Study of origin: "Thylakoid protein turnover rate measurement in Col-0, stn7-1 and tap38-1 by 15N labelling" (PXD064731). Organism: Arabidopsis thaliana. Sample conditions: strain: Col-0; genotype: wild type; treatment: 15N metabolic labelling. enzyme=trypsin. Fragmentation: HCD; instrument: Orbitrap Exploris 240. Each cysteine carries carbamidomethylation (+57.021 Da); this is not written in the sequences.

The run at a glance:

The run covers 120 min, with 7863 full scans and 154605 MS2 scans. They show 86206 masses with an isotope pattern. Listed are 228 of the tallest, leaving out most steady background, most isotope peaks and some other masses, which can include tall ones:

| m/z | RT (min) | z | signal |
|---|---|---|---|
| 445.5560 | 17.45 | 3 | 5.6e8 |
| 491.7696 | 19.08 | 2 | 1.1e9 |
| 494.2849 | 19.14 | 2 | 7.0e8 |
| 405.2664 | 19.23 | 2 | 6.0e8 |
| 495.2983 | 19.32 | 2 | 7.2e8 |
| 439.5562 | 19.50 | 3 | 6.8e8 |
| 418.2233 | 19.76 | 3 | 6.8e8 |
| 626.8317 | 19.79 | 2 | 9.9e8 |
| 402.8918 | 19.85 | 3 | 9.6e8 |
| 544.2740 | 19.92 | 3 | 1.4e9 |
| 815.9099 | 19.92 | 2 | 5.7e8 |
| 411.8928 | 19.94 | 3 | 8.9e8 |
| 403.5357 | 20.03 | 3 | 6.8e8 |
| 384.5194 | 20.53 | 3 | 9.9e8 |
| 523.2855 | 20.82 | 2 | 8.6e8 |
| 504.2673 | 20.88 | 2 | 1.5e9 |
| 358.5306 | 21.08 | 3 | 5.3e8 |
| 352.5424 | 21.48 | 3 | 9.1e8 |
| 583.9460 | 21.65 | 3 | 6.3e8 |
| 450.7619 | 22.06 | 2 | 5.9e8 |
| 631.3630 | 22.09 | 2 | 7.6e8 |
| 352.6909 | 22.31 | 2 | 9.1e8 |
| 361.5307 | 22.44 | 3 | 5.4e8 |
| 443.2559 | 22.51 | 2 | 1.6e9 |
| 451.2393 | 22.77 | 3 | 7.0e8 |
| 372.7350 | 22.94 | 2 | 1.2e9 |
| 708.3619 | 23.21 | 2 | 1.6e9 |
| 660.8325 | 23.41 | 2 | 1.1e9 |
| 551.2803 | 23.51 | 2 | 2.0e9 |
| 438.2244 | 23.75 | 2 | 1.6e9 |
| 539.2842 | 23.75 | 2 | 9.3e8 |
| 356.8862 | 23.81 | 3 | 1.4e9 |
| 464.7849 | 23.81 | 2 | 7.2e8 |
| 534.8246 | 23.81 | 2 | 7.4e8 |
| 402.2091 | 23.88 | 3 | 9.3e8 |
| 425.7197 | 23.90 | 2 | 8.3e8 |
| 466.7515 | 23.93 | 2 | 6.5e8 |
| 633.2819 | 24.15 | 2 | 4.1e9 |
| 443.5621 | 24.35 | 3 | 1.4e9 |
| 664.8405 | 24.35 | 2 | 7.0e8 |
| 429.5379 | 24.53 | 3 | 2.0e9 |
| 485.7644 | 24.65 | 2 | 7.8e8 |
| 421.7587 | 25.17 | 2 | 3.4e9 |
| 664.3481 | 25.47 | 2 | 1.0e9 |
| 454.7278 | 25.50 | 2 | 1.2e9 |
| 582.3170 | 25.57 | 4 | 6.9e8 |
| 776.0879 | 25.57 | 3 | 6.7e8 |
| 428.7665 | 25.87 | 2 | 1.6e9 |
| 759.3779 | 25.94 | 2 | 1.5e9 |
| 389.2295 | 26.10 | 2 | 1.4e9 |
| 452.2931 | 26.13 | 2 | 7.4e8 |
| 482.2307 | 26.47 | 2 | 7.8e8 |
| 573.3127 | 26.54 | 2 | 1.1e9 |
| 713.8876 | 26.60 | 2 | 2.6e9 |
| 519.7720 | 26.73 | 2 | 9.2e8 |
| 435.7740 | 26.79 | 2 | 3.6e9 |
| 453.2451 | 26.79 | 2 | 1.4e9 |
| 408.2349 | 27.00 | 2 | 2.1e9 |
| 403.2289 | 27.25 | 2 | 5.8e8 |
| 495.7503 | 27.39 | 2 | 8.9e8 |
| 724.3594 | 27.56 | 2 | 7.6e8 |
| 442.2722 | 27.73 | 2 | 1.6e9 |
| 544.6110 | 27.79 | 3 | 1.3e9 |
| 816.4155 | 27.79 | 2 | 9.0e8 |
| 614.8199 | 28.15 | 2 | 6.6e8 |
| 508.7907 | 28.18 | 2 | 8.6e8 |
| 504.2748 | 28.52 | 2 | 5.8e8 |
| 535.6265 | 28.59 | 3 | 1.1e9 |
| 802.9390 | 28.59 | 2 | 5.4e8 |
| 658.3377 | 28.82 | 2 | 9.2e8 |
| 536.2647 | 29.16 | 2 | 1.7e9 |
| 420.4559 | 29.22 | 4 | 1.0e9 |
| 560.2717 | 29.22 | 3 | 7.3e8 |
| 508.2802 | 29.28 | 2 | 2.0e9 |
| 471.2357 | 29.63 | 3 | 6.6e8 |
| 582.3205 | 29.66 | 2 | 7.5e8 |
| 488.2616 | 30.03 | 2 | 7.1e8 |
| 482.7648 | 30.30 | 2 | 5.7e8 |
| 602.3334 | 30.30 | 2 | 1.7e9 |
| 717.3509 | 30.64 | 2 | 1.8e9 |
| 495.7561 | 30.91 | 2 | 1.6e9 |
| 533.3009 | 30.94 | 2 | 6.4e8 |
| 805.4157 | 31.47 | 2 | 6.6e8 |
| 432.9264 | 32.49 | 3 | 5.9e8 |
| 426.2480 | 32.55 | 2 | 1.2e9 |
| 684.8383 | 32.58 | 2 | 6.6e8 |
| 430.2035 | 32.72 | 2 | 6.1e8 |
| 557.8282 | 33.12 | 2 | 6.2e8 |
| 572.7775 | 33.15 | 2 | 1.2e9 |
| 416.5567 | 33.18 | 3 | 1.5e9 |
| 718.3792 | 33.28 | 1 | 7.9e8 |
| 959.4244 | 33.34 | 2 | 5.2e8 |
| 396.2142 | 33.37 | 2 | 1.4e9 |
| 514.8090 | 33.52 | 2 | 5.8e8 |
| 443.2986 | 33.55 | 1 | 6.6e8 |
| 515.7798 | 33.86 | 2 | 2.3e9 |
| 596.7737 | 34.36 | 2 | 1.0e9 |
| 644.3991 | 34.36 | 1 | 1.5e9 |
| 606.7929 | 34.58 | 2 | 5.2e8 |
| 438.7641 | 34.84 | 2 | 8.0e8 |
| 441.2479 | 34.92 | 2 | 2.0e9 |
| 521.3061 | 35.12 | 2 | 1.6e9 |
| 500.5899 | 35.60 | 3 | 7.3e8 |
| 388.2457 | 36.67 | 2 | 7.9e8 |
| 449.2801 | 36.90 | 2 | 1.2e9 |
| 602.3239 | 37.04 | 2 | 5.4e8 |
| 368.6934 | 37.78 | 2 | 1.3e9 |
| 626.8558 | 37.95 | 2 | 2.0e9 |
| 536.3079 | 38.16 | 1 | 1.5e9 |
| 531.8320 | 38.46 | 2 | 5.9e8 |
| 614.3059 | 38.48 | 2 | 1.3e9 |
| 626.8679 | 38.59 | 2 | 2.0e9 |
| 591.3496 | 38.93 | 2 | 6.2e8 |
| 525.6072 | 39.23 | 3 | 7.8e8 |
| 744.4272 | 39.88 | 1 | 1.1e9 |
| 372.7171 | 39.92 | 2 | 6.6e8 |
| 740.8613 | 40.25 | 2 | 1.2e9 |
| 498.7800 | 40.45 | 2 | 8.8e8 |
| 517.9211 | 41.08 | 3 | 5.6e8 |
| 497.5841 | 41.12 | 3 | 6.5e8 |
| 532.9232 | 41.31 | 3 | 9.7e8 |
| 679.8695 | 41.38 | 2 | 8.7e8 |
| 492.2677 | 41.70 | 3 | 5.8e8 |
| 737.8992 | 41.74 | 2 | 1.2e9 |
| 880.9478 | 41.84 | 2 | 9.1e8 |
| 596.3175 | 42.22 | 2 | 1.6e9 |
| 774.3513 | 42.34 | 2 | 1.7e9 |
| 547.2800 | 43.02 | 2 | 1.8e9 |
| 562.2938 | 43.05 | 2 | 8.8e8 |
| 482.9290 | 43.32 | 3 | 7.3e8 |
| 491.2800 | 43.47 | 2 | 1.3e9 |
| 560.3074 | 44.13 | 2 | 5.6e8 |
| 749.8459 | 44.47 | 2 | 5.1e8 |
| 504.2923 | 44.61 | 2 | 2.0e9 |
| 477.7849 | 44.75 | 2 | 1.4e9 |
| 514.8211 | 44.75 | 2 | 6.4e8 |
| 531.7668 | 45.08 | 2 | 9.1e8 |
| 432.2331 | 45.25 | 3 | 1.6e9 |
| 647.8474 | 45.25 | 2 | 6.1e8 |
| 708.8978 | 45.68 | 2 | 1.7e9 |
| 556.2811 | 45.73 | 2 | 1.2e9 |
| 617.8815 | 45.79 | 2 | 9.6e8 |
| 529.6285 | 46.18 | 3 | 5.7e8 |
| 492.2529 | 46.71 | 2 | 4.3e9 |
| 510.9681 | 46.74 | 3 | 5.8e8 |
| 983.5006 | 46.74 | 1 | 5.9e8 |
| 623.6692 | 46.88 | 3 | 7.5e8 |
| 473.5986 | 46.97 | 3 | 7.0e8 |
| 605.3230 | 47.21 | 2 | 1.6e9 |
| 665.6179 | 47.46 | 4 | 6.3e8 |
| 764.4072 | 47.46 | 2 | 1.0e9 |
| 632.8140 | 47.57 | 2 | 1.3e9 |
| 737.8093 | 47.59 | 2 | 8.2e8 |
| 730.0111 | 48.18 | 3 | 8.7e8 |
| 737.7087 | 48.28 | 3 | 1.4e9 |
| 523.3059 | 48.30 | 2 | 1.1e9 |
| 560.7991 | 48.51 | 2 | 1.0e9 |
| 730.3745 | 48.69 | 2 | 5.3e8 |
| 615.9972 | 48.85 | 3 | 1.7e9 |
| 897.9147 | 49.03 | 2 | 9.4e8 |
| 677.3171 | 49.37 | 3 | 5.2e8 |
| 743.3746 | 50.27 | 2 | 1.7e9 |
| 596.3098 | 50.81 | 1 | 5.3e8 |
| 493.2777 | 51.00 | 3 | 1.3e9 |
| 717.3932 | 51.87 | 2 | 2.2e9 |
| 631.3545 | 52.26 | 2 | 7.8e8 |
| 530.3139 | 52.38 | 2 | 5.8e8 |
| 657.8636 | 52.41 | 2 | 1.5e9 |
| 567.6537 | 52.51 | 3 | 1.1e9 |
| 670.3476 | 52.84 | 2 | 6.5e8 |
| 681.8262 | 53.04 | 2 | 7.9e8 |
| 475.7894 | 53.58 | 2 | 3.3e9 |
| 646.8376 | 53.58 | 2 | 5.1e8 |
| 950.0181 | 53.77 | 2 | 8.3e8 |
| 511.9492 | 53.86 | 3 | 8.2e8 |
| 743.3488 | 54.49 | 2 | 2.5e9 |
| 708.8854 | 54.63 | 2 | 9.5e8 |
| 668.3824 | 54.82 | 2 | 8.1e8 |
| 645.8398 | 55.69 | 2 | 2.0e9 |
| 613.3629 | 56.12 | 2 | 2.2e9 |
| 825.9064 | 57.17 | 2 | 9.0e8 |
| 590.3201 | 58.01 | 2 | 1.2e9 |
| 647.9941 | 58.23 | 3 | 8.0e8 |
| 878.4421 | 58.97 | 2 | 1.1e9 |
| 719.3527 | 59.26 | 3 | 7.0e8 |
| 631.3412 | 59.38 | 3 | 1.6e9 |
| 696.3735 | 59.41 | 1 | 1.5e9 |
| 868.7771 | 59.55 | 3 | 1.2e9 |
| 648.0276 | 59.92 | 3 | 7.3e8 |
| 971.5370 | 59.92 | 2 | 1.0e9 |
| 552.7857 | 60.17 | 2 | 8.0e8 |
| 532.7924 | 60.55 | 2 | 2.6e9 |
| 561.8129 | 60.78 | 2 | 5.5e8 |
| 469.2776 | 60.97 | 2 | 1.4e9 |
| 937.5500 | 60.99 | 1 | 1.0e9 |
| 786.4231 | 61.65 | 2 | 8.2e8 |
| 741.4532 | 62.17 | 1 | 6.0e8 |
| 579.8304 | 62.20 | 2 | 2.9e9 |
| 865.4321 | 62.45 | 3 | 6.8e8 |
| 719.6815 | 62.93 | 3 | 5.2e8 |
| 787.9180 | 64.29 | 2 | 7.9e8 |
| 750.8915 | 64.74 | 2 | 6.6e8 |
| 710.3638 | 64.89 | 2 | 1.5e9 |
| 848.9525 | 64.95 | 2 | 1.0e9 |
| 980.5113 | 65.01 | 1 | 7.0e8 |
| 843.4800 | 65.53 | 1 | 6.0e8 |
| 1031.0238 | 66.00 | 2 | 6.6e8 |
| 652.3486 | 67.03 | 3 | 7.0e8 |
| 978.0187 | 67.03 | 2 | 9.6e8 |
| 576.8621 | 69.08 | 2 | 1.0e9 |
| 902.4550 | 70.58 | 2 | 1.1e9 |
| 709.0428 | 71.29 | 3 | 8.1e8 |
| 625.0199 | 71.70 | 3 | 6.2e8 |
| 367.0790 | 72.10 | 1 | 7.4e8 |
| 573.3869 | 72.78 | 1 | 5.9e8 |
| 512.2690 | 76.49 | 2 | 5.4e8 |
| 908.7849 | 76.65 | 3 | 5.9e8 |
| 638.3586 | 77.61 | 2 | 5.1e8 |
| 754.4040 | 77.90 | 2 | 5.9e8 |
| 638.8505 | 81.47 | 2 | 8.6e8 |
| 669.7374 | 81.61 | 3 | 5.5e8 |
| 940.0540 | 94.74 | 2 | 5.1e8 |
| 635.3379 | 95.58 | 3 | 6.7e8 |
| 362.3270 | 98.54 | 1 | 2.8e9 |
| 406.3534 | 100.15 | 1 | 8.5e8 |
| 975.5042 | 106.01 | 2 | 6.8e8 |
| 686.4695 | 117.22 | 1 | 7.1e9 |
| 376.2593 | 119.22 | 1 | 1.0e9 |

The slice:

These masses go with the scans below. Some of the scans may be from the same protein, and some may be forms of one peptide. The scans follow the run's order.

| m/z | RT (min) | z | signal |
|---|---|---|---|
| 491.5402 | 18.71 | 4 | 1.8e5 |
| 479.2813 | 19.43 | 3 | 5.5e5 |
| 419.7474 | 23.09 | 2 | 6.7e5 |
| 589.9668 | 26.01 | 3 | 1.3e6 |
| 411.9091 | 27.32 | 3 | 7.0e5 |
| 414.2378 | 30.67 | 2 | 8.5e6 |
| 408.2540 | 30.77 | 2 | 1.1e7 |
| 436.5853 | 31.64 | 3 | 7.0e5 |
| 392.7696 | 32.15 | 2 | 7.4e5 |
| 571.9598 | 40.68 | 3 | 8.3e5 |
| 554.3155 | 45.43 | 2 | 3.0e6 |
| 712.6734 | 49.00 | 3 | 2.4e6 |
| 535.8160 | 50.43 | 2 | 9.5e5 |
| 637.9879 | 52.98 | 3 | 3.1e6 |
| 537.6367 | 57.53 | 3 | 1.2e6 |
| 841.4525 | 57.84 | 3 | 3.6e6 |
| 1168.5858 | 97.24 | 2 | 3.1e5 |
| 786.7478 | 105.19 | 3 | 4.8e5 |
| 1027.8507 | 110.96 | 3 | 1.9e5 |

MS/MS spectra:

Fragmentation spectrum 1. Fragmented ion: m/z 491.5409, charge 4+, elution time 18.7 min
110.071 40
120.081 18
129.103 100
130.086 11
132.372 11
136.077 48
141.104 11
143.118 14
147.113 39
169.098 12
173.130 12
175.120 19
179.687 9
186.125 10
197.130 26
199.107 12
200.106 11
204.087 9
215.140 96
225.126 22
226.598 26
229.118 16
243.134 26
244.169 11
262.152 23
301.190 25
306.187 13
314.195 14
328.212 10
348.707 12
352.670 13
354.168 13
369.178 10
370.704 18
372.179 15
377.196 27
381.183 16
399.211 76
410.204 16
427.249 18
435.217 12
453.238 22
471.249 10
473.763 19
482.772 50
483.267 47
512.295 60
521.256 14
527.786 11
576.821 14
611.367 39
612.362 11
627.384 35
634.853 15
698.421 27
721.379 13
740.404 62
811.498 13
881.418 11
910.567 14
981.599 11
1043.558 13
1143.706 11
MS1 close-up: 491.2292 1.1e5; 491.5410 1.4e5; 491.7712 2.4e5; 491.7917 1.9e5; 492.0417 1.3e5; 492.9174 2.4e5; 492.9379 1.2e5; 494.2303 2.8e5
Peptide matches:
- KKGVDPAASQAVLAPTKPGK (prob. 99%)
From: Translation initiation factor IF-2, chloroplastic (At1g17220, Q9SHI1)
Peaks accounted for:
110.071 40 ?
120.081 18 ?
129.103 100 b2²⁺
130.086 11 y1-NH3
132.372 11 ?
136.077 48 ?
141.104 11 ?
143.118 14 ?
147.113 39 y1
169.098 12 ?
173.130 12 ?
175.120 19 ?
179.687 9 ?
186.125 10 y2-H2O
197.130 26 ?
199.107 12 ?
200.106 11 ?
204.087 9 ?
215.140 96 ?
225.126 22 ?
226.598 26 ?
229.118 16 ?
243.134 26 ?
244.169 11 ?
262.152 23 ?
301.190 25 y3
306.187 13 ?
314.195 14 y6²⁺
328.212 10 ?
348.707 12 b7²⁺
352.670 13 ?
354.168 13 ?
369.178 10 GVDP internal
370.704 18 ?
372.179 15 ?
377.196 27 ?
381.183 16 ?
399.211 76 ?
410.204 16 ?
427.249 18 ?
435.217 12 ?
453.238 22 ?
471.249 10 ?
473.763 19 ?
482.772 50 b10-H2O²⁺
483.267 47 ?
512.295 60 b16³⁺
521.256 14 ?
527.786 11 ?
576.821 14 b12²⁺
611.367 39 ?
612.362 11 y19³⁺
627.384 35 y6
634.853 15 ?
698.421 27 y7
721.379 13 ?
740.404 62 ?
811.498 13 y8
881.418 11 ?
910.567 14 y9
981.599 11 y10
1043.558 13 ?
1143.706 11 ?

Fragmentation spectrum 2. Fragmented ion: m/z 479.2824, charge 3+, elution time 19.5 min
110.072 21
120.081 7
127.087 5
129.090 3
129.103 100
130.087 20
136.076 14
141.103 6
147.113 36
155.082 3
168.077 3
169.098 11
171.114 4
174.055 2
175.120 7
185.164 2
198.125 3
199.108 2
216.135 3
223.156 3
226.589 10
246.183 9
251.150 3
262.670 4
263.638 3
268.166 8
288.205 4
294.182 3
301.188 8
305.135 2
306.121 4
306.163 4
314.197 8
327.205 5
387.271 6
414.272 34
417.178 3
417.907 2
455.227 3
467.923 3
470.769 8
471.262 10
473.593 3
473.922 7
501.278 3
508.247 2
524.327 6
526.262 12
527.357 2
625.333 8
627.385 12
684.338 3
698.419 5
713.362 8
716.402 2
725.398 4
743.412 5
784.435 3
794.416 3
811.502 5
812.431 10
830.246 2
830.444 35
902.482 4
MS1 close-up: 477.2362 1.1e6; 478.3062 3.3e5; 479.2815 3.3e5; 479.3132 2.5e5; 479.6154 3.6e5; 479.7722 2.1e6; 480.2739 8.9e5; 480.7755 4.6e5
Compared with scan 1, the neutral mass is about 527.31 Da lighter. The peaks in common include that scan's y1, y3, y6, y6²⁺, y7 and y8.
Peptide matches:
- PAASQAVLAPTKPGK (prob. 99%)
From: Translation initiation factor IF-2, chloroplastic (At1g17220, Q9SHI1)
Peaks accounted for:
110.072 21 ?
120.081 7 ?
127.087 5 ?
129.090 3 ?
129.103 100 y1-H2O
130.087 20 y1-NH3
136.076 14 ?
141.103 6 a2
147.113 36 y1
155.082 3 ?
168.077 3 ?
169.098 11 b2
171.114 4 ?
174.055 2 ?
175.120 7 ?
185.164 2 ?
198.125 3 ?
199.108 2 ?
216.135 3 ?
223.156 3 ?
226.589 10 ?
246.183 9 ?
251.150 3 ?
262.670 4 ?
263.638 3 ?
268.166 8 ?
288.205 4 ?
294.182 3 ?
301.188 8 y3
305.135 2 ?
306.121 4 ?
306.163 4 ?
314.197 8 y6²⁺
327.205 5 PTK internal
387.271 6 ?
414.272 34 ?
417.178 3 ?
417.907 2 ?
455.227 3 b5
467.923 3 ?
470.769 8 ?
471.262 10 ?
473.593 3 ?
473.922 7 ?
501.278 3 ?
508.247 2 ?
524.327 6 ?
526.262 12 b6
527.357 2 ?
625.333 8 b7
627.385 12 y6
684.338 3 ?
698.419 5 y7
713.362 8 ?
716.402 2 ?
725.398 4 ?
743.412 5 ?
784.435 3 ?
794.416 3 ?
811.502 5 y8
812.431 10 ?
830.246 2 ?
830.444 35 ?
902.482 4 ?

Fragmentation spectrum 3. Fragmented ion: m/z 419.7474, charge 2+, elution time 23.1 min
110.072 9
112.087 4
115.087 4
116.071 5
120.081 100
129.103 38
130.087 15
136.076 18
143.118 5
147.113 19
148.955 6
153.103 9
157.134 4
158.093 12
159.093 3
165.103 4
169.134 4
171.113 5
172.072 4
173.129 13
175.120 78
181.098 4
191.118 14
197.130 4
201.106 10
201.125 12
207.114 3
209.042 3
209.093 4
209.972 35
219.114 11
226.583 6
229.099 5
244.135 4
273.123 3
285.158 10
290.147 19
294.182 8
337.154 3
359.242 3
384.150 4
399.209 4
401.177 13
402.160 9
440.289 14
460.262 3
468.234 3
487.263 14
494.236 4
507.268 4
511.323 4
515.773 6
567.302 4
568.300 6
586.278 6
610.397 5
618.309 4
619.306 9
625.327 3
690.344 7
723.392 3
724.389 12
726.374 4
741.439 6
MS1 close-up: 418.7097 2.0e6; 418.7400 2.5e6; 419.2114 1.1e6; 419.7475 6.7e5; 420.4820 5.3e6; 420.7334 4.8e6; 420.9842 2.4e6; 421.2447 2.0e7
Peptide matches:
- PMVAPPVK (prob. 85%)
From: Translation initiation factor IF-2, chloroplastic (At1g17220, Q9SHI1)
Peaks accounted for:
110.072 9 ?
112.087 4 ?
115.087 4 ?
116.071 5 ?
120.081 100 ?
129.103 38 y1-H2O
130.087 15 y1-NH3
136.076 18 ?
143.118 5 ?
147.113 19 y1
148.955 6 ?
153.103 9 ?
157.134 4 ?
158.093 12 ?
159.093 3 ?
165.103 4 ?
169.134 4 ?
171.113 5 ?
172.072 4 ?
173.129 13 ?
175.120 78 ?
181.098 4 ?
191.118 14 ?
197.130 4 ?
201.106 10 a2
201.125 12 ?
207.114 3 ?
209.042 3 ?
209.093 4 ?
209.972 35 ?
219.114 11 ?
226.583 6 ?
229.099 5 b2
244.135 4 ?
273.123 3 ?
285.158 10 ?
290.147 19 ?
294.182 8 ?
337.154 3 ?
359.242 3 ?
384.150 4 ?
399.209 4 b4
401.177 13 ?
402.160 9 ?
440.289 14 y4
460.262 3 ?
468.234 3 ?
487.263 14 ?
494.236 4 ?
507.268 4 ?
511.323 4 y5
515.773 6 ?
567.302 4 ?
568.300 6 ?
586.278 6 ?
610.397 5 y6
618.309 4 ?
619.306 9 ?
625.327 3 ?
690.344 7 ?
723.392 3 ?
724.389 12 ?
726.374 4 ?
741.439 6 y7

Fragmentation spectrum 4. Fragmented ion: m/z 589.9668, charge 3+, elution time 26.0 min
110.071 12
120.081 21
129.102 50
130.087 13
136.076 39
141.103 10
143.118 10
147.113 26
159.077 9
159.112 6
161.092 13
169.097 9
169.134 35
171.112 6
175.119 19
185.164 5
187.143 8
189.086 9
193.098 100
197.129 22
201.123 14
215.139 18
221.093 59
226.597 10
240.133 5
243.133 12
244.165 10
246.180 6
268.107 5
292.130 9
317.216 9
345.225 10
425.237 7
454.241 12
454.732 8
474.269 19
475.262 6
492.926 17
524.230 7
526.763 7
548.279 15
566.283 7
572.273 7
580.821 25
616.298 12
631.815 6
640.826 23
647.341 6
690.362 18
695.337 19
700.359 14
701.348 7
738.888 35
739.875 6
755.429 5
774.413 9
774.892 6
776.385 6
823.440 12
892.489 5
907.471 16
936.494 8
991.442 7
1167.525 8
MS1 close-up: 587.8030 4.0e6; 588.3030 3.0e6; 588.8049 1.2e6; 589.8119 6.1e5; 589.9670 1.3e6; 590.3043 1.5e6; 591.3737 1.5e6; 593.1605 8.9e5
Peptide matches:
- GYAPVLDCHTSHIAVK (prob. 99%)
From: Elongation factor 1-alpha 1 (A1, P0DH99)
Peaks accounted for:
110.071 12 imm(H)
120.081 21 ?
129.102 50 y1-H2O
130.087 13 y1-NH3
136.076 39 imm(Y)
141.103 10 AP-CO internal
143.118 10 AV-CO internal
147.113 26 y1
159.077 9 ?
159.112 6 y3²⁺
161.092 13 TS-CO internal
169.097 9 AP internal
169.134 35 PV-CO internal
171.112 6 AV internal
175.119 19 ?
185.164 5 ?
187.143 8 ?
189.086 9 TS internal
193.098 100 a2
197.129 22 PV internal
201.123 14 ?
215.139 18 ?
221.093 59 b2
226.597 10 ?
240.133 5 ?
243.133 12 ?
244.165 10 ?
246.180 6 y2
268.107 5 ?
292.130 9 b3
317.216 9 y3
345.225 10 ?
425.237 7 ?
454.241 12 ?
454.732 8 ?
474.269 19 ?
475.262 6 ?
492.926 17 y13³⁺
524.230 7 ?
526.763 7 y9²⁺
548.279 15 ?
566.283 7 ?
572.273 7 ?
580.821 25 ?
616.298 12 ?
631.815 6 y11-H2O²⁺
640.826 23 y11²⁺
647.341 6 ?
690.362 18 y12²⁺
695.337 19 ?
700.359 14 ?
701.348 7 ?
738.888 35 y13²⁺
739.875 6 ?
755.429 5 y7
774.413 9 y14²⁺
774.892 6 ?
776.385 6 ?
823.440 12 ?
892.489 5 y8
907.471 16 ?
936.494 8 ?
991.442 7 ?
1167.525 8 ?

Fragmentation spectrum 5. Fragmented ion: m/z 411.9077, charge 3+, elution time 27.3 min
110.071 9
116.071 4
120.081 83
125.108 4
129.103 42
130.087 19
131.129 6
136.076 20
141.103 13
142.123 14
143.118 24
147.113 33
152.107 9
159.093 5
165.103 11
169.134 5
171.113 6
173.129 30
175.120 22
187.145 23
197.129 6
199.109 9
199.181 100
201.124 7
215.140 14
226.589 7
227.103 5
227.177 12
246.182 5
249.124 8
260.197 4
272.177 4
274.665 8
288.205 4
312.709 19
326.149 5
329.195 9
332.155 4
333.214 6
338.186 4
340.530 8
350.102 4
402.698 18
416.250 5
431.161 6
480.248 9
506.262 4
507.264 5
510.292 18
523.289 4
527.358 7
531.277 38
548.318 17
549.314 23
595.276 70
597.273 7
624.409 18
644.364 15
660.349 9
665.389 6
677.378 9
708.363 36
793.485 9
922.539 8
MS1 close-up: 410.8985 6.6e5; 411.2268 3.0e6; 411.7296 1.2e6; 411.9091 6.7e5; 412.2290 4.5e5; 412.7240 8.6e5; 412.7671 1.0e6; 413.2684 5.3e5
Peptide matches:
- LTPEKYELLK (prob. 99%)
From: Eukaryotic translation initiation factor isoform 4G-2 (EIF(ISO)4G2, O82233)
Peaks accounted for:
110.071 9 ?
116.071 4 ?
120.081 83 ?
125.108 4 ?
129.103 42 y1-H2O
130.087 19 y1-NH3
131.129 6 ?
136.076 20 imm(Y)
141.103 13 ?
142.123 14 ?
143.118 24 ?
147.113 33 y1
152.107 9 ?
159.093 5 ?
165.103 11 ?
169.134 5 ?
171.113 6 ?
173.129 30 ?
175.120 22 ?
187.145 23 y3²⁺
197.129 6 b2-H2O
199.109 9 ?
199.181 100 ?
201.124 7 ?
215.140 14 b2
226.589 7 ?
227.103 5 ?
227.177 12 ?
246.182 5 ?
249.124 8 ?
260.197 4 y2
272.177 4 ?
274.665 8 ?
288.205 4 ?
312.709 19 ?
326.149 5 ?
329.195 9 ?
332.155 4 ?
333.214 6 ?
338.186 4 ?
340.530 8 y8³⁺
350.102 4 ?
402.698 18 ?
416.250 5 ?
431.161 6 ?
480.248 9 ?
506.262 4 ?
507.264 5 ?
510.292 18 y8²⁺
523.289 4 ?
527.358 7 ?
531.277 38 ?
548.318 17 ?
549.314 23 ?
595.276 70 ?
597.273 7 ?
624.409 18 ?
644.364 15 ?
660.349 9 ?
665.389 6 y5
677.378 9 ?
708.363 36 ?
793.485 9 y6
922.539 8 ?

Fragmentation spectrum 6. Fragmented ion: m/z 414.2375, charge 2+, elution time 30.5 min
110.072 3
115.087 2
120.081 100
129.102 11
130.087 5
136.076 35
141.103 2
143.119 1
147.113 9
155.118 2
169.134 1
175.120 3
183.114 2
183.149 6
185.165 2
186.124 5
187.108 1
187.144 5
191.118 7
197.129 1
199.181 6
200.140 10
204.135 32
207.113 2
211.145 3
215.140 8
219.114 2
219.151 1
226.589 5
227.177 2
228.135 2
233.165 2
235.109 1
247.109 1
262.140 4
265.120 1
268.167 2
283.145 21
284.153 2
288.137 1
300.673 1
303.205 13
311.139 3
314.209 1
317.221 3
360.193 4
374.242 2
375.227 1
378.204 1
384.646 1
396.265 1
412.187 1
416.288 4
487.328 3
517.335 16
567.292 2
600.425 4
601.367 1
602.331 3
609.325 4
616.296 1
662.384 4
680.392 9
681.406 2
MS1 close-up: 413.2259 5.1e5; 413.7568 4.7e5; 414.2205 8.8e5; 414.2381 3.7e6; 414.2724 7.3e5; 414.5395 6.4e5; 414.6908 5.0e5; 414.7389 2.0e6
Peptide matches:
- FYTLVGK (prob. 99%)
From: ATP synthase protein MI25 (ATP4, Q04613)
Peaks accounted for:
110.072 3 ?
115.087 2 ?
120.081 100 imm(F)
129.102 11 y1-H2O
130.087 5 y1-NH3
136.076 35 imm(Y)
141.103 2 ?
143.119 1 ?
147.113 9 y1
155.118 2 ?
169.134 1 ?
175.120 3 ?
183.114 2 ?
183.149 6 ?
185.165 2 ?
186.124 5 y2-H2O
187.108 1 y2-NH3
187.144 5 TL-CO internal
191.118 7 ?
197.129 1 TL-H2O internal
199.181 6 ?
200.140 10 ?
204.135 32 y2
207.113 2 ?
211.145 3 ?
215.140 8 TL internal
219.114 2 ?
219.151 1 ?
226.589 5 ?
227.177 2 ?
228.135 2 ?
233.165 2 ?
235.109 1 ?
247.109 1 YT-H2O internal
262.140 4 ?
265.120 1 YT internal
268.167 2 ?
283.145 21 a2
284.153 2 ?
288.137 1 ?
300.673 1 ?
303.205 13 y3
311.139 3 b2
314.209 1 TLV internal
317.221 3 ?
360.193 4 YTL-H2O internal
374.242 2 ?
375.227 1 ?
378.204 1 YTL internal
384.646 1 ?
396.265 1 ?
412.187 1 b3
416.288 4 y4
487.328 3 ?
517.335 16 y5
567.292 2 ?
600.425 4 ?
601.367 1 ?
602.331 3 ?
609.325 4 ?
616.296 1 ?
662.384 4 y6-H2O
680.392 9 y6
681.406 2 ?

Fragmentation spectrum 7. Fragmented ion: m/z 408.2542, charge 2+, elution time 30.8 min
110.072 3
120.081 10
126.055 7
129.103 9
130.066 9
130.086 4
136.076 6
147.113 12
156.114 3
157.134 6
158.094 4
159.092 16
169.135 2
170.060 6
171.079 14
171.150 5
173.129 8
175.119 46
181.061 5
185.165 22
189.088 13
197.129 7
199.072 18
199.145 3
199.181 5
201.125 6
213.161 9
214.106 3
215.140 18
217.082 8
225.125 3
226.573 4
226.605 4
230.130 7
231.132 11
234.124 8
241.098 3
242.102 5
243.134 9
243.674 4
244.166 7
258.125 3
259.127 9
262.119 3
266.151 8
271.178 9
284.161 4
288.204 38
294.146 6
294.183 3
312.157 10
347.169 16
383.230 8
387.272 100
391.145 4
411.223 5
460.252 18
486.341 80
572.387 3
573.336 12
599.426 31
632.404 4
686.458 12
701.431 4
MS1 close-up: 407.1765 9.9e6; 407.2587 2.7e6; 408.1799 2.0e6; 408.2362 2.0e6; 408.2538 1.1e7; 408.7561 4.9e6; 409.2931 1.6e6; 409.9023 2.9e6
Peptide matches:
- ESLVVLR (prob. 95%)
From: ATP synthase protein MI25 (ATP4, Q04613)
Peaks accounted for:
110.072 3 ?
120.081 10 ?
126.055 7 ?
129.103 9 ?
130.066 9 ?
130.086 4 ?
136.076 6 ?
147.113 12 ?
156.114 3 ?
157.134 6 ?
158.094 4 y1-NH3
159.092 16 ?
169.135 2 ?
170.060 6 ?
171.079 14 ?
171.150 5 VV-CO internal
173.129 8 SL-CO internal
175.119 46 y1
181.061 5 ?
185.165 22 LV-CO internal
189.088 13 a2
197.129 7 ?
199.072 18 b2-H2O
199.145 3 VV internal
199.181 5 ?
201.125 6 SL internal
213.161 9 LV internal
214.106 3 ?
215.140 18 ?
217.082 8 b2
225.125 3 ?
226.573 4 ?
226.605 4 ?
230.130 7 ?
231.132 11 ?
234.124 8 ?
241.098 3 ?
242.102 5 ?
243.134 9 ?
243.674 4 y4²⁺
244.166 7 ?
258.125 3 ?
259.127 9 ?
262.119 3 ?
266.151 8 ?
271.178 9 y2-NH3
284.161 4 ?
288.204 38 y2
294.146 6 ?
294.183 3 ?
312.157 10 b3-H2O
347.169 16 ?
383.230 8 ?
387.272 100 y3
391.145 4 ?
411.223 5 b4-H2O
460.252 18 ?
486.341 80 y4
572.387 3 ?
573.336 12 ?
599.426 31 y5
632.404 4 ?
686.458 12 y6
701.431 4 ?

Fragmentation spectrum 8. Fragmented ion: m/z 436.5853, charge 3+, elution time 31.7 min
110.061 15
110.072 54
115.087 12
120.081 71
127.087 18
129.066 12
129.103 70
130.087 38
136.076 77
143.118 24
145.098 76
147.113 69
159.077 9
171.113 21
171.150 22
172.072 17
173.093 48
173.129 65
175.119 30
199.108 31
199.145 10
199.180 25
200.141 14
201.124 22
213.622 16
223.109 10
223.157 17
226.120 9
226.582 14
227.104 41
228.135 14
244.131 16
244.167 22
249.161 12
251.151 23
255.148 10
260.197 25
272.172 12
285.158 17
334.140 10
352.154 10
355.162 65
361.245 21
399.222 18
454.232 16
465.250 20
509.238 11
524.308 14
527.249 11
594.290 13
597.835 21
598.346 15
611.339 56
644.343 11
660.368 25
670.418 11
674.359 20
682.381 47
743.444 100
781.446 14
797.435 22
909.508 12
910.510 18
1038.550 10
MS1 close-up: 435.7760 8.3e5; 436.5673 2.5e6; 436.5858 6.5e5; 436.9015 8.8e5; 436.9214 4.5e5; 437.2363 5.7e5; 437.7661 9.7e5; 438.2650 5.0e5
Peptide matches:
- LGNILHATELAR (prob. 90%)
From: NAD(P)-binding Rossmann-fold superfamily protein (At4g11410, A0A654FN91)
Peaks accounted for:
110.061 15 ?
110.072 54 imm(H)
115.087 12 ?
120.081 71 ?
127.087 18 ?
129.066 12 ?
129.103 70 ?
130.087 38 ?
136.076 77 ?
143.118 24 a2
145.098 76 ?
147.113 69 ?
159.077 9 ?
171.113 21 b2
171.150 22 ?
172.072 17 ?
173.093 48 ?
173.129 65 ?
175.119 30 y1
199.108 31 ?
199.145 10 ?
199.180 25 ?
200.141 14 ?
201.124 22 ?
213.622 16 ?
223.109 10 ?
223.157 17 ?
226.120 9 ?
226.582 14 ?
227.104 41 ?
228.135 14 ?
244.131 16 ?
244.167 22 ?
249.161 12 ?
251.151 23 ?
255.148 10 ?
260.197 25 ?
272.172 12 ?
285.158 17 b3
334.140 10 ?
352.154 10 ?
355.162 65 ?
361.245 21 ?
399.222 18 y7²⁺
454.232 16 ?
465.250 20 ?
509.238 11 ?
524.308 14 ?
527.249 11 ?
594.290 13 ?
597.835 21 y11²⁺
598.346 15 ?
611.339 56 ?
644.343 11 ?
660.368 25 y6
670.418 11 ?
674.359 20 ?
682.381 47 ?
743.444 100 ?
781.446 14 ?
797.435 22 y7
909.508 12 ?
910.510 18 y8
1038.550 10 ?

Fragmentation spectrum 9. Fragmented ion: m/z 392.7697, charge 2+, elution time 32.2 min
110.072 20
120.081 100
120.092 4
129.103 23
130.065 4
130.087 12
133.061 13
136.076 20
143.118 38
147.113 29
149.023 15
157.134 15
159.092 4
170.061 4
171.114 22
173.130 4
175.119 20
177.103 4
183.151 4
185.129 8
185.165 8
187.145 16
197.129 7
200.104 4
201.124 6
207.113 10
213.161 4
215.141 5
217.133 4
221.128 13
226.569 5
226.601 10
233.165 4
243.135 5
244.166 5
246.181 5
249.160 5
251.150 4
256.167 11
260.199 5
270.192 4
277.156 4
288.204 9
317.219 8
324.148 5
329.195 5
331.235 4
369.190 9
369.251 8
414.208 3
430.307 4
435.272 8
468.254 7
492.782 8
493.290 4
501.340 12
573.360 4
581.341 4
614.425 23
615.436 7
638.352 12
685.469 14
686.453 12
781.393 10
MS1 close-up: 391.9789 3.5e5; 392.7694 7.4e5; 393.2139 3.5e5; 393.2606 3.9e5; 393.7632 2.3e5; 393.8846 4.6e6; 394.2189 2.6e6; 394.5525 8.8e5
Peptide matches:
- VALALAVK (prob. 99%)
From: hypothetical protein (AT9943_LOCUS5713, A0A7G2E7V6)
Peaks accounted for:
110.072 20 ?
120.081 100 ?
120.092 4 ?
129.103 23 y1-H2O
130.065 4 ?
130.087 12 y1-NH3
133.061 13 ?
136.076 20 ?
143.118 38 a2
147.113 29 y1
149.023 15 ?
157.134 15 ?
159.092 4 ?
170.061 4 ?
171.114 22 b2
173.130 4 ?
175.119 20 ?
177.103 4 ?
183.151 4 ?
185.129 8 ?
185.165 8 ?
187.145 16 ?
197.129 7 ?
200.104 4 ?
201.124 6 ?
207.113 10 ?
213.161 4 ?
215.141 5 ?
217.133 4 ?
221.128 13 ?
226.569 5 ?
226.601 10 ?
233.165 4 ?
243.135 5 ?
244.166 5 ?
246.181 5 y2
249.160 5 ?
251.150 4 ?
256.167 11 ALA internal
260.199 5 ?
270.192 4 ?
277.156 4 ?
288.204 9 ?
317.219 8 y3
324.148 5 ?
329.195 5 ?
331.235 4 ?
369.190 9 ?
369.251 8 ALAL internal
414.208 3 ?
430.307 4 y4
435.272 8 ?
468.254 7 ?
492.782 8 ?
493.290 4 ?
501.340 12 y5
573.360 4 ?
581.341 4 ?
614.425 23 y6
615.436 7 ?
638.352 12 ?
685.469 14 y7
686.453 12 ?
781.393 10 ?

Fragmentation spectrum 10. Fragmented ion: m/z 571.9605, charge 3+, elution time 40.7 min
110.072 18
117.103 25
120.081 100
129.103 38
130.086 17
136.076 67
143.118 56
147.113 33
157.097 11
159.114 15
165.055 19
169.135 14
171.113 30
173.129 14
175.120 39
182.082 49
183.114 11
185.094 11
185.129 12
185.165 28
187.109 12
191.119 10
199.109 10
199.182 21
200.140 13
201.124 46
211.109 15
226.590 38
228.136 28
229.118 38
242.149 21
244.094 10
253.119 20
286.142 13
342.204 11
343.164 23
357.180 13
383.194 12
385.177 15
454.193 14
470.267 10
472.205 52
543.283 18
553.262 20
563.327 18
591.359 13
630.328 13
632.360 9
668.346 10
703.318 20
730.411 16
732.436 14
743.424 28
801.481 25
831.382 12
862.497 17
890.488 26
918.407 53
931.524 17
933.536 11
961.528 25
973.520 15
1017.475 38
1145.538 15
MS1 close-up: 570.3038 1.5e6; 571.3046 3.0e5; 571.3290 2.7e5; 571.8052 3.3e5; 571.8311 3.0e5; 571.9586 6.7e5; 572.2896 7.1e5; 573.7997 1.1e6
Peptide matches:
- VQDILQVSQDEFHR (prob. 99%)
From: F28J7.36 protein (F28J7.36, Q9SGI2)
Peaks accounted for:
110.072 18 imm(H)
117.103 25 ?
120.081 100 imm(F)
129.103 38 ?
130.086 17 ?
136.076 67 ?
143.118 56 ?
147.113 33 ?
157.097 11 ?
159.114 15 ?
165.055 19 ?
169.135 14 ?
171.113 30 ?
173.129 14 ?
175.120 39 y1
182.082 49 ?
183.114 11 ?
185.094 11 ?
185.129 12 ?
185.165 28 ?
187.109 12 ?
191.119 10 ?
199.109 10 ?
199.182 21 ?
200.140 13 a2
201.124 46 ?
211.109 15 b2-NH3
226.590 38 ?
228.136 28 b2
229.118 38 ?
242.149 21 ?
244.094 10 ?
253.119 20 ?
286.142 13 ?
342.204 11 DIL internal
343.164 23 b3
357.180 13 QDI internal
383.194 12 ?
385.177 15 ?
454.193 14 ?
470.267 10 ?
472.205 52 ?
543.283 18 ?
553.262 20 ?
563.327 18 ?
591.359 13 ?
630.328 13 ?
632.360 9 ?
668.346 10 ?
703.318 20 y5
730.411 16 ?
732.436 14 ?
743.424 28 ?
801.481 25 ?
831.382 12 y6
862.497 17 ?
890.488 26 ?
918.407 53 y7
931.524 17 ?
933.536 11 ?
961.528 25 ?
973.520 15 ?
1017.475 38 y8
1145.538 15 y9

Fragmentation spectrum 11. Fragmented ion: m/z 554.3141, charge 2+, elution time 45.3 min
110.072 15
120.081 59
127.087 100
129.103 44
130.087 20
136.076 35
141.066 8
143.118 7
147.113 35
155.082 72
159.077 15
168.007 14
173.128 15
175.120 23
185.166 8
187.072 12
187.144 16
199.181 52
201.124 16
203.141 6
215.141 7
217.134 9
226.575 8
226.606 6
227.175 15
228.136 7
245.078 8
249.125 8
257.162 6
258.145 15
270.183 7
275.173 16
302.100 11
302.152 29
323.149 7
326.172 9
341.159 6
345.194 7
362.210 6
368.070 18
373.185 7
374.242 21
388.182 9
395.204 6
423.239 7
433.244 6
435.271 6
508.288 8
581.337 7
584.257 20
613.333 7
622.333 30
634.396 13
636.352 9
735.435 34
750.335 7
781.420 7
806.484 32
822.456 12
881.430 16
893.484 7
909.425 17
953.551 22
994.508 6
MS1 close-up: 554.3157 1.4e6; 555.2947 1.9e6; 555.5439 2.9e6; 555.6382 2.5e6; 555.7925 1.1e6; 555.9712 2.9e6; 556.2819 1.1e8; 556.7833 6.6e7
Peptide matches:
- GPFATFIVQK (prob. 99%)
From: Translation initiation factor IF-2, chloroplastic (At1g17220, Q9SHI1)
Peaks accounted for:
110.072 15 ?
120.081 59 imm(F)
127.087 100 a2
129.103 44 y1-H2O
130.087 20 y1-NH3
136.076 35 ?
141.066 8 ?
143.118 7 ?
147.113 35 y1
155.082 72 b2
159.077 15 ?
168.007 14 ?
173.128 15 ?
175.120 23 ?
185.166 8 ?
187.072 12 ?
187.144 16 ?
199.181 52 ?
201.124 16 ?
203.141 6 ?
215.141 7 ?
217.134 9 ?
226.575 8 ?
226.606 6 ?
227.175 15 ?
228.136 7 VQ internal
245.078 8 ?
249.125 8 TF internal
257.162 6 y2-H2O
258.145 15 y2-NH3
270.183 7 ?
275.173 16 y2
302.100 11 ?
302.152 29 b3
323.149 7 ?
326.172 9 ?
341.159 6 ?
345.194 7 a4
362.210 6 TFI internal
368.070 18 ?
373.185 7 b4
374.242 21 y3
388.182 9 ?
395.204 6 ?
423.239 7 ?
433.244 6 ATFI internal
435.271 6 ?
508.288 8 ?
581.337 7 ?
584.257 20 ?
613.333 7 ?
622.333 30 ?
634.396 13 y5
636.352 9 ?
735.435 34 ?
750.335 7 ?
781.420 7 ?
806.484 32 y7
822.456 12 ?
881.430 16 ?
893.484 7 ?
909.425 17 ?
953.551 22 y8
994.508 6 ?

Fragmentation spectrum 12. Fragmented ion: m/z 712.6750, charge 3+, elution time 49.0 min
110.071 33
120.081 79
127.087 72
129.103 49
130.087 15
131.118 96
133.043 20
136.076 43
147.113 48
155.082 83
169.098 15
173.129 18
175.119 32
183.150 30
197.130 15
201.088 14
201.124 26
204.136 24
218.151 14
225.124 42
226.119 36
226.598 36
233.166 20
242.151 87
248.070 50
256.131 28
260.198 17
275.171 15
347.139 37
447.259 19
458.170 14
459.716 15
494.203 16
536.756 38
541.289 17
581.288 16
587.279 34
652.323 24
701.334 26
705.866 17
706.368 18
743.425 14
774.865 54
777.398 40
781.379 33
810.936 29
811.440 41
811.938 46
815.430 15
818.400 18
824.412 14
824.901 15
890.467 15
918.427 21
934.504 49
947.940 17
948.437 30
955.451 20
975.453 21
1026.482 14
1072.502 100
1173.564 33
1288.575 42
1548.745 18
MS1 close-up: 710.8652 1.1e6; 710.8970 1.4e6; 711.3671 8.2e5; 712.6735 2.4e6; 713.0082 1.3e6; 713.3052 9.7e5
Peptide matches:
- LQSCVFLDTPGHEAFGAMR (prob. 99%)
From: Translation initiation factor IF-2, chloroplastic (At1g17220, Q9SHI1)
Peaks accounted for:
110.071 33 imm(H)
120.081 79 imm(F)
127.087 72 ?
129.103 49 ?
130.087 15 ?
131.118 96 ?
133.043 20 imm(C(cam))
136.076 43 ?
147.113 48 ?
155.082 83 ?
169.098 15 ?
173.129 18 ?
175.119 32 y1
183.150 30 ?
197.130 15 ?
201.088 14 ?
201.124 26 ?
204.136 24 ?
218.151 14 ?
225.124 42 b2-NH3
226.119 36 ?
226.598 36 ?
233.166 20 ?
242.151 87 b2
248.070 50 ?
256.131 28 TPG internal
260.198 17 ?
275.171 15 ?
347.139 37 SCV internal
447.259 19 ?
458.170 14 ?
459.716 15 y8²⁺
494.203 16 ?
536.756 38 y10²⁺
541.289 17 ?
581.288 16 y5
587.279 34 y11²⁺
652.323 24 y6
701.334 26 y13²⁺
705.866 17 ?
706.368 18 ?
743.425 14 ?
774.865 54 y14²⁺
777.398 40 ?
781.379 33 y7
810.936 29 ?
811.440 41 ?
811.938 46 ?
815.430 15 ?
818.400 18 ?
824.412 14 y15²⁺
824.901 15 ?
890.467 15 ?
918.427 21 y8
934.504 49 ?
947.940 17 y17²⁺
948.437 30 y17²⁺+i
955.451 20 ?
975.453 21 y9
1026.482 14 ?
1072.502 100 y10
1173.564 33 y11
1288.575 42 y12
1548.745 18 y14

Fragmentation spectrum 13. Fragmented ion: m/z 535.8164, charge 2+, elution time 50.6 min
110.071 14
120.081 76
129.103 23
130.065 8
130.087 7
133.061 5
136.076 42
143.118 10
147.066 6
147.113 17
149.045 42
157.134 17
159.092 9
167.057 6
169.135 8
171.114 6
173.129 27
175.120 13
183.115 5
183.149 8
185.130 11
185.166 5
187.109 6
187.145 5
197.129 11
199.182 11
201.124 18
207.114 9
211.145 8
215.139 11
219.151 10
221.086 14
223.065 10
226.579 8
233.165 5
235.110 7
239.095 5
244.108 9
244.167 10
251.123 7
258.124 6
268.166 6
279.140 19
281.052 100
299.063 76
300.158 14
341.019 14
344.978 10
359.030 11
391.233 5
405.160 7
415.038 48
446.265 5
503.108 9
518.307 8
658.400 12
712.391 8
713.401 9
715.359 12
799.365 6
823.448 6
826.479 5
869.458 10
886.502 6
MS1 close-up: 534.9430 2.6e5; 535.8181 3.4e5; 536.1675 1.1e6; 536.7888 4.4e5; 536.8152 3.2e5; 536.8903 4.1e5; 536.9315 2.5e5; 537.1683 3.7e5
Peptide matches:
- IADLPVAFPK (prob. 99%)
From: hypothetical protein (AT9943_LOCUS23077, A0A7G2FLR5)
Peaks accounted for:
110.071 14 ?
120.081 76 imm(F)
129.103 23 y1-H2O
130.065 8 ?
130.087 7 y1-NH3
133.061 5 ?
136.076 42 ?
143.118 10 ?
147.066 6 ?
147.113 17 y1
149.045 42 ?
157.134 17 a2
159.092 9 ?
167.057 6 ?
169.135 8 ?
171.114 6 ?
173.129 27 ?
175.120 13 ?
183.115 5 ?
183.149 8 ?
185.130 11 b2
185.166 5 ?
187.109 6 ?
187.145 5 ?
197.129 11 ?
199.182 11 ?
201.124 18 ?
207.114 9 ?
211.145 8 ?
215.139 11 ?
219.151 10 ?
221.086 14 ?
223.065 10 ?
226.579 8 ?
233.165 5 ?
235.110 7 ?
239.095 5 ?
244.108 9 ?
244.167 10 y2
251.123 7 ?
258.124 6 ?
268.166 6 ?
279.140 19 ?
281.052 100 ?
299.063 76 ?
300.158 14 b3
341.019 14 ?
344.978 10 ?
359.030 11 ?
391.233 5 y3
405.160 7 ?
415.038 48 ?
446.265 5 ?
503.108 9 ?
518.307 8 ?
658.400 12 y6
712.391 8 ?
713.401 9 ?
715.359 12 ?
799.365 6 ?
823.448 6 ?
826.479 5 ?
869.458 10 ?
886.502 6 y8

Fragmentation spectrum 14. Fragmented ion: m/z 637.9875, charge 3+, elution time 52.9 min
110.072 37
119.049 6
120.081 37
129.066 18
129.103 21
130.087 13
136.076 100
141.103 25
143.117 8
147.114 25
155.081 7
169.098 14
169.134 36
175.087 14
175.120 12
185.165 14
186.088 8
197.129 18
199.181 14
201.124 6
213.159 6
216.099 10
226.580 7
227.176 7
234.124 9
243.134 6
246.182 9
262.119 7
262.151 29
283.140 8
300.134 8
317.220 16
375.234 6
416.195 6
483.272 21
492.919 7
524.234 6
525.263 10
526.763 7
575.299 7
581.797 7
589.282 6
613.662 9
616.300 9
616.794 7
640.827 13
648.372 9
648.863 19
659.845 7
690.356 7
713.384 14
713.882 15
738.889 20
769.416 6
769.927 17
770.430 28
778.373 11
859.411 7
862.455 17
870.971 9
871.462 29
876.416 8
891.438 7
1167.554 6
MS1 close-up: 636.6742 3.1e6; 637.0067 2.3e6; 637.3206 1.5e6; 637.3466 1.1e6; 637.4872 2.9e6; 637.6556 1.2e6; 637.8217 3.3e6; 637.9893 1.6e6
Peptide matches:
- NGYTPVLDCHTSHIAVK (prob. 99%)
From: a variant or close relative of Elongation factor 1-alpha 1 (A1, P0DH99)
Peaks accounted for:
110.072 37 imm(H)
119.049 6 ?
120.081 37 ?
129.066 18 ?
129.103 21 y1-H2O
130.087 13 y1-NH3
136.076 100 imm(Y)
141.103 25 ?
143.117 8 ?
147.114 25 y1
155.081 7 ?
169.098 14 ?
169.134 36 ?
175.087 14 ?
175.120 12 ?
185.165 14 ?
186.088 8 ?
197.129 18 ?
199.181 14 ?
201.124 6 ?
213.159 6 ?
216.099 10 ?
226.580 7 ?
227.176 7 ?
234.124 9 ?
243.134 6 ?
246.182 9 y2
262.119 7 ?
262.151 29 ?
283.140 8 ?
300.134 8 ?
317.220 16 y3
375.234 6 ?
416.195 6 ?
483.272 21 ?
492.919 7 ?
524.234 6 ?
525.263 10 ?
526.763 7 ?
575.299 7 ?
581.797 7 ?
589.282 6 ?
613.662 9 ?
616.300 9 ?
616.794 7 ?
640.827 13 y11²⁺
648.372 9 ?
648.863 19 ?
659.845 7 ?
690.356 7 y12²⁺
713.384 14 ?
713.882 15 ?
738.889 20 y13²⁺
769.416 6 ?
769.927 17 ?
770.430 28 ?
778.373 11 ?
859.411 7 ?
862.455 17 ?
870.971 9 ?
871.462 29 ?
876.416 8 ?
891.438 7 ?
1167.554 6 y10

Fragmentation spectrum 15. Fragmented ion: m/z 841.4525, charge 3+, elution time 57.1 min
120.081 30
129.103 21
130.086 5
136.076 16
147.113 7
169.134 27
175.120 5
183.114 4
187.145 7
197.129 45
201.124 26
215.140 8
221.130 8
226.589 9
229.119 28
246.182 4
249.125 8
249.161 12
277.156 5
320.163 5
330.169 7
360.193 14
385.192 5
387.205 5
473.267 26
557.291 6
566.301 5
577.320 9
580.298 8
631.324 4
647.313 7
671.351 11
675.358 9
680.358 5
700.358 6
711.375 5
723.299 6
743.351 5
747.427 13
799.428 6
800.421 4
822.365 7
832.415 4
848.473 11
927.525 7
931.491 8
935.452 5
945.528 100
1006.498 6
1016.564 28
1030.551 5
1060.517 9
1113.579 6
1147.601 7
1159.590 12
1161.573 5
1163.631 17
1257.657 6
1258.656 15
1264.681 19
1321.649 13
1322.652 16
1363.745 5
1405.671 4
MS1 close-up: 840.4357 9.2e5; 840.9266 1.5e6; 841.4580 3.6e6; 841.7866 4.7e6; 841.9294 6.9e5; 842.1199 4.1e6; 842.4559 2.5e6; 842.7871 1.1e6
Peptide matches:
- VETGM(ox)IKPGMVVTFAPTGLTTEVK (prob. 75%)
- VETGMIKPGM(ox)VVTFAPTGLTTEVK (prob. 25%)
Positional isomers that this scan does not fully resolve.
From: Elongation factor 1-alpha 1 (A1, P0DH99)
Peaks accounted for under the best match:
120.081 30 imm(F)
129.103 21 y1-H2O
130.086 5 y1-NH3
136.076 16 ?
147.113 7 y1
169.134 27 ?
175.120 5 ?
183.114 4 ?
187.145 7 LT-CO internal
197.129 45 LT-H2O internal
201.124 26 a2
215.140 8 LT internal
221.130 8 TF-CO internal
226.589 9 ?
229.119 28 b2
246.182 4 y2
249.125 8 TF internal
249.161 12 ?
277.156 5 ?
320.163 5 TFA internal
330.169 7 b3
360.193 14 ?
385.192 5 PGMV internal
387.205 5 GMVV internal
473.267 26 y9²⁺
557.291 6 ?
566.301 5 ?
577.320 9 y5
580.298 8 b11²⁺
631.324 4 ?
647.313 7 b6
671.351 11 b13-H2O²⁺
675.358 9 ?
680.358 5 b13²⁺
700.358 6 ?
711.375 5 ?
723.299 6 ?
743.351 5 ?
747.427 13 y7
799.428 6 ?
800.421 4 ?
822.365 7 ?
832.415 4 ?
848.473 11 y8
927.525 7 y9-H2O
931.491 8 ?
935.452 5 ?
945.528 100 y9
1006.498 6 ?
1016.564 28 y10
1030.551 5 ?
1060.517 9 b10
1113.579 6 ?
1147.601 7 ?
1159.590 12 b11
1161.573 5 ?
1163.631 17 y11
1257.657 6 ?
1258.656 15 b12
1264.681 19 y12
1321.649 13 ?
1322.652 16 ?
1363.745 5 y13
1405.671 4 ?

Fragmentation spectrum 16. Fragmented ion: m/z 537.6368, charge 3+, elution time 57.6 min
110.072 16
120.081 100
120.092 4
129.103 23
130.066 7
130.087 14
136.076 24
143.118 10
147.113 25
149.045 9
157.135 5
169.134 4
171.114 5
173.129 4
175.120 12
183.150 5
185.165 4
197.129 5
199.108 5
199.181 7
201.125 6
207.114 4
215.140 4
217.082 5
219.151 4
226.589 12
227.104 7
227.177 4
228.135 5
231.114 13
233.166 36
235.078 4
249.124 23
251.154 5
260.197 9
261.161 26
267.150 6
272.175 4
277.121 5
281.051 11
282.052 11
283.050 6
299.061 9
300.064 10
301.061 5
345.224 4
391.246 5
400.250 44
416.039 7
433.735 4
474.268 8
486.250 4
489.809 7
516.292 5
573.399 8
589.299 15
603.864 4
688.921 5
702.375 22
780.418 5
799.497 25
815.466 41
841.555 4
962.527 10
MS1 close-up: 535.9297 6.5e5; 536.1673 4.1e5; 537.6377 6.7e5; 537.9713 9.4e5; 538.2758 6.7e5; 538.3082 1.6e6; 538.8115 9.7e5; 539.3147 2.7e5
Peptide matches:
- M(ox)SGLDLHQLNIILK (prob. 90%)
From: Translation initiation factor IF-2, chloroplastic (At1g17220, Q9SHI1)
Peaks accounted for:
110.072 16 imm(H)
120.081 100 ?
120.092 4 ?
129.103 23 y1-H2O
130.066 7 ?
130.087 14 y1-NH3
136.076 24 ?
143.118 10 ?
147.113 25 y1
149.045 9 ?
157.135 5 ?
169.134 4 ?
171.114 5 ?
173.129 4 ?
175.120 12 ?
183.150 5 ?
185.165 4 ?
197.129 5 ?
199.108 5 ?
199.181 7 ?
201.125 6 ?
207.114 4 ?
215.140 4 ?
217.082 5 ?
219.151 4 ?
226.589 12 ?
227.104 7 ?
227.177 4 ?
228.135 5 ?
231.114 13 ?
233.166 36 ?
235.078 4 b2
249.124 23 ?
251.154 5 ?
260.197 9 y2
261.161 26 ?
267.150 6 ?
272.175 4 ?
277.121 5 ?
281.051 11 ?
282.052 11 ?
283.050 6 ?
299.061 9 ?
300.064 10 ?
301.061 5 ?
345.224 4 ?
391.246 5 ?
400.250 44 ?
416.039 7 ?
433.735 4 ?
474.268 8 ?
486.250 4 ?
489.809 7 y8²⁺
516.292 5 ?
573.399 8 ?
589.299 15 ?
603.864 4 y10²⁺
688.921 5 y12²⁺
702.375 22 ?
780.418 5 ?
799.497 25 ?
815.466 41 ?
841.555 4 y7
962.527 10 ?
Further peaks fit a co-eluting peptide: LFLLDEGIR, charge 2, m/z 538.31; its peaks: y1 175.120, b2 261.161, y3 345.224, y4 474.268, y5 589.299, y7 815.466, y8 962.527

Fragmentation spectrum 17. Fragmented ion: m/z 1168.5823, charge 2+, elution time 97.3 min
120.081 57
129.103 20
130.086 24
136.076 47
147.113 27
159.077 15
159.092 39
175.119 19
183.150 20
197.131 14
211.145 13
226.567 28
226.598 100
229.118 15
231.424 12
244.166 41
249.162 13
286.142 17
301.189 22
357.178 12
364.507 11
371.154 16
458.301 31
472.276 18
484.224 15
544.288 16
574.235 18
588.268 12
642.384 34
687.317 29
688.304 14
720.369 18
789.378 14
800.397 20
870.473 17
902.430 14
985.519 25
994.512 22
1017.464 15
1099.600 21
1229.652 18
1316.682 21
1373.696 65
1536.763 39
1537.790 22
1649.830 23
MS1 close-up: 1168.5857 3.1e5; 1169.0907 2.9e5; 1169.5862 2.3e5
Peptide matches:
- DLGAGCLLYGSMLDDIGIDLPK (prob. 99%)
From: Eukaryotic translation initiation factor isoform 4G-2 (EIF(ISO)4G2, O82233)
Peaks accounted for:
120.081 57 ?
129.103 20 y1-H2O
130.086 24 y1-NH3
136.076 47 imm(Y)
147.113 27 y1
159.077 15 ?
159.092 39 ?
175.119 19 ?
183.150 20 LP-CO internal
197.131 14 ?
211.145 13 LP internal
226.567 28 ?
226.598 100 ?
229.118 15 b2
231.424 12 ?
244.166 41 y2
249.162 13 ?
286.142 17 b3
301.189 22 ?
357.178 12 b4
364.507 11 ?
371.154 16 ?
458.301 31 ?
472.276 18 y4
484.224 15 ?
544.288 16 ?
574.235 18 b6
588.268 12 ?
642.384 34 y6
687.317 29 b7
688.304 14 ?
720.369 18 ?
789.378 14 ?
800.397 20 b8
870.473 17 ?
902.430 14 ?
985.519 25 y9
994.512 22 ?
1017.464 15 ?
1099.600 21 ?
1229.652 18 y11
1316.682 21 y12
1373.696 65 y13
1536.763 39 y14
1537.790 22 ?
1649.830 23 y15

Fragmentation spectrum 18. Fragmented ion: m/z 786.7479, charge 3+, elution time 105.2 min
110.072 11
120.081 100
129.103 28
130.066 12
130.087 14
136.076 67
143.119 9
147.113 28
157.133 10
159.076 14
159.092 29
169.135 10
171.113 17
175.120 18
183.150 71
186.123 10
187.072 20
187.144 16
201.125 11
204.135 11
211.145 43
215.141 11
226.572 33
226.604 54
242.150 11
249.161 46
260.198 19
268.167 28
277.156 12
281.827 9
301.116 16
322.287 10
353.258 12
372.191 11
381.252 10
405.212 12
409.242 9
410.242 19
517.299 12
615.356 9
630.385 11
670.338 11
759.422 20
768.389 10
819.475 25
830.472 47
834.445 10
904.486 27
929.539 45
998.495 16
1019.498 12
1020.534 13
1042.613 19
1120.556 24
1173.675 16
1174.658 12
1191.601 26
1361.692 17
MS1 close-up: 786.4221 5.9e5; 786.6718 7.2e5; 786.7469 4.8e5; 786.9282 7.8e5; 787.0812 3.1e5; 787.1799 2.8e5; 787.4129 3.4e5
Peptide matches:
- GENVDDLLETVMLVAELQELK (prob. 99%)
From: Translation initiation factor IF-2, chloroplastic (At1g17220, Q9SHI1)
Peaks accounted for:
110.072 11 ?
120.081 100 ?
129.103 28 y1-H2O
130.066 12 ?
130.087 14 y1-NH3
136.076 67 ?
143.119 9 ?
147.113 28 y1
157.133 10 ?
159.076 14 a2
159.092 29 ?
169.135 10 ?
171.113 17 ?
175.120 18 ?
183.150 71 ?
186.123 10 ?
187.072 20 b2
187.144 16 ?
201.125 11 ?
204.135 11 ?
211.145 43 ?
215.141 11 ?
226.572 33 ?
226.604 54 ?
242.150 11 ?
249.161 46 ?
260.198 19 y2
268.167 28 ?
277.156 12 ?
281.827 9 ?
301.116 16 b3
322.287 10 ?
353.258 12 ?
372.191 11 ?
381.252 10 ?
405.212 12 ?
409.242 9 ?
410.242 19 ?
517.299 12 y4
615.356 9 ?
630.385 11 y5
670.338 11 ?
759.422 20 y6
768.389 10 ?
819.475 25 ?
830.472 47 y7
834.445 10 ?
904.486 27 ?
929.539 45 y8
998.495 16 ?
1019.498 12 ?
1020.534 13 y18-H2O²⁺
1042.613 19 y9
1120.556 24 ?
1173.675 16 y10
1174.658 12 ?
1191.601 26 ?
1361.692 17 ?

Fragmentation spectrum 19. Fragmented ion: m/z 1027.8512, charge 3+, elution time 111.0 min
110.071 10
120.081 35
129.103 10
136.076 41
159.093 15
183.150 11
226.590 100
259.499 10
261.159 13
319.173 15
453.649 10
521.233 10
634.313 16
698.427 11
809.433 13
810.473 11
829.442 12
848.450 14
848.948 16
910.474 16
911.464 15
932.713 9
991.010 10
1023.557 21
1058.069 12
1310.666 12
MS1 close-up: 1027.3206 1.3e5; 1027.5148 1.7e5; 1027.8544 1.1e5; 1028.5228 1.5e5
Peptide matches:
- DAAPLGQWLNPDTDLYSTVIYLISDGSR with an M+1 precursor (prob. 55%)
From: F28J7.36 protein (F28J7.36, Q9SGI2), if the peptide is right
Peaks accounted for:
110.071 10 ?
120.081 35 ?
129.103 10 ?
136.076 41 imm(Y)
159.093 15 imm(W)
183.150 11 ?
226.590 100 ?
259.499 10 ?
261.159 13 ?
319.173 15 y3
453.649 10 ?
521.233 10 y5
634.313 16 y6
698.427 11 ?
809.433 13 ?
810.473 11 ?
829.442 12 ?
848.450 14 ?
848.948 16 ?
910.474 16 y8
911.464 15 ?
932.713 9 ?
991.010 10 ?
1023.557 21 y9
1058.069 12 ?
1310.666 12 ?

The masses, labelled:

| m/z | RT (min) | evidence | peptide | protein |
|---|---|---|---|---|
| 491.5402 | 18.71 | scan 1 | KKGVDPAASQAVLAPTKPGK | At1g17220 |
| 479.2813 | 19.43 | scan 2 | PAASQAVLAPTKPGK | At1g17220 |
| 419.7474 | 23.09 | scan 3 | PMVAPPVK | At1g17220 |
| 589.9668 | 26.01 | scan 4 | GYAPVLDCHTSHIAVK | A1 |
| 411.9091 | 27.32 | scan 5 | LTPEKYELLK | EIF(ISO)4G2 |
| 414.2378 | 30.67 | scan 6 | FYTLVGK | ATP4 |
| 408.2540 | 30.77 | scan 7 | ESLVVLR | ATP4 |
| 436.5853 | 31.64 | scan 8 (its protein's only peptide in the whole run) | LGNILHATELAR | NAD(P)-binding Rossmann-fold superfamily protein (A0A654FN91) (rests on one peptide) |
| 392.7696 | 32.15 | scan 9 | VALALAVK | hypothetical protein (A0A7G2E7V6) |
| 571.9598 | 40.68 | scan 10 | VQDILQVSQDEFHR | F28J7.36 |
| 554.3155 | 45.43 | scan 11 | GPFATFIVQK | At1g17220 |
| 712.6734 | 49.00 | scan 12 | LQSCVFLDTPGHEAFGAMR | At1g17220 |
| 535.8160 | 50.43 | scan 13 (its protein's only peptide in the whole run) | IADLPVAFPK | hypothetical protein (A0A7G2FLR5) (rests on one peptide) |
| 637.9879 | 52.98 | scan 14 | NGYTPVLDCHTSHIAVK | a variant or close relative of A1 |
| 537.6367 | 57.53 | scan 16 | M(ox)SGLDLHQLNIILK | At1g17220 |
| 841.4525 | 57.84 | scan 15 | VETGM(ox)IKPGMVVTFAPTGLTTEVK (site uncertain) | A1 |
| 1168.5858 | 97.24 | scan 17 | DLGAGCLLYGSMLDDIGIDLPK | EIF(ISO)4G2 |
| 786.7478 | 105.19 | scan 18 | GENVDDLLETVMLVAELQELK | At1g17220 |
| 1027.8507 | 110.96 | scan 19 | DAAPLGQWLNPDTDLYSTVIYLISDGSR with an M+1 precursor (uncertain) | F28J7.36, if the peptide is right |

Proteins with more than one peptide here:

- Scans 1, 2, 3, 11, 12, 16 and 18: 7 peptides of Translation initiation factor IF-2, chloroplastic (At1g17220, Q9SHI1). These scans cover residues 277-284, 325-344, 551-569, 652-672, 693-702 and 803-816 of its 1026 residues.
- Scans 4, 14 and 15: 3 peptides of Elongation factor 1-alpha 1 (A1, P0DH99) or of its close relatives.
- Scans 5 and 17: 2 peptides of Eukaryotic translation initiation factor isoform 4G-2 (EIF(ISO)4G2, O82233). These scans cover residues 185-194 and 655-676 of its 747 residues.
- Scans 6 and 7: 2 peptides of ATP synthase protein MI25 (ATP4, Q04613). These scans cover residues 154-160 and 178-184 of its 192 residues.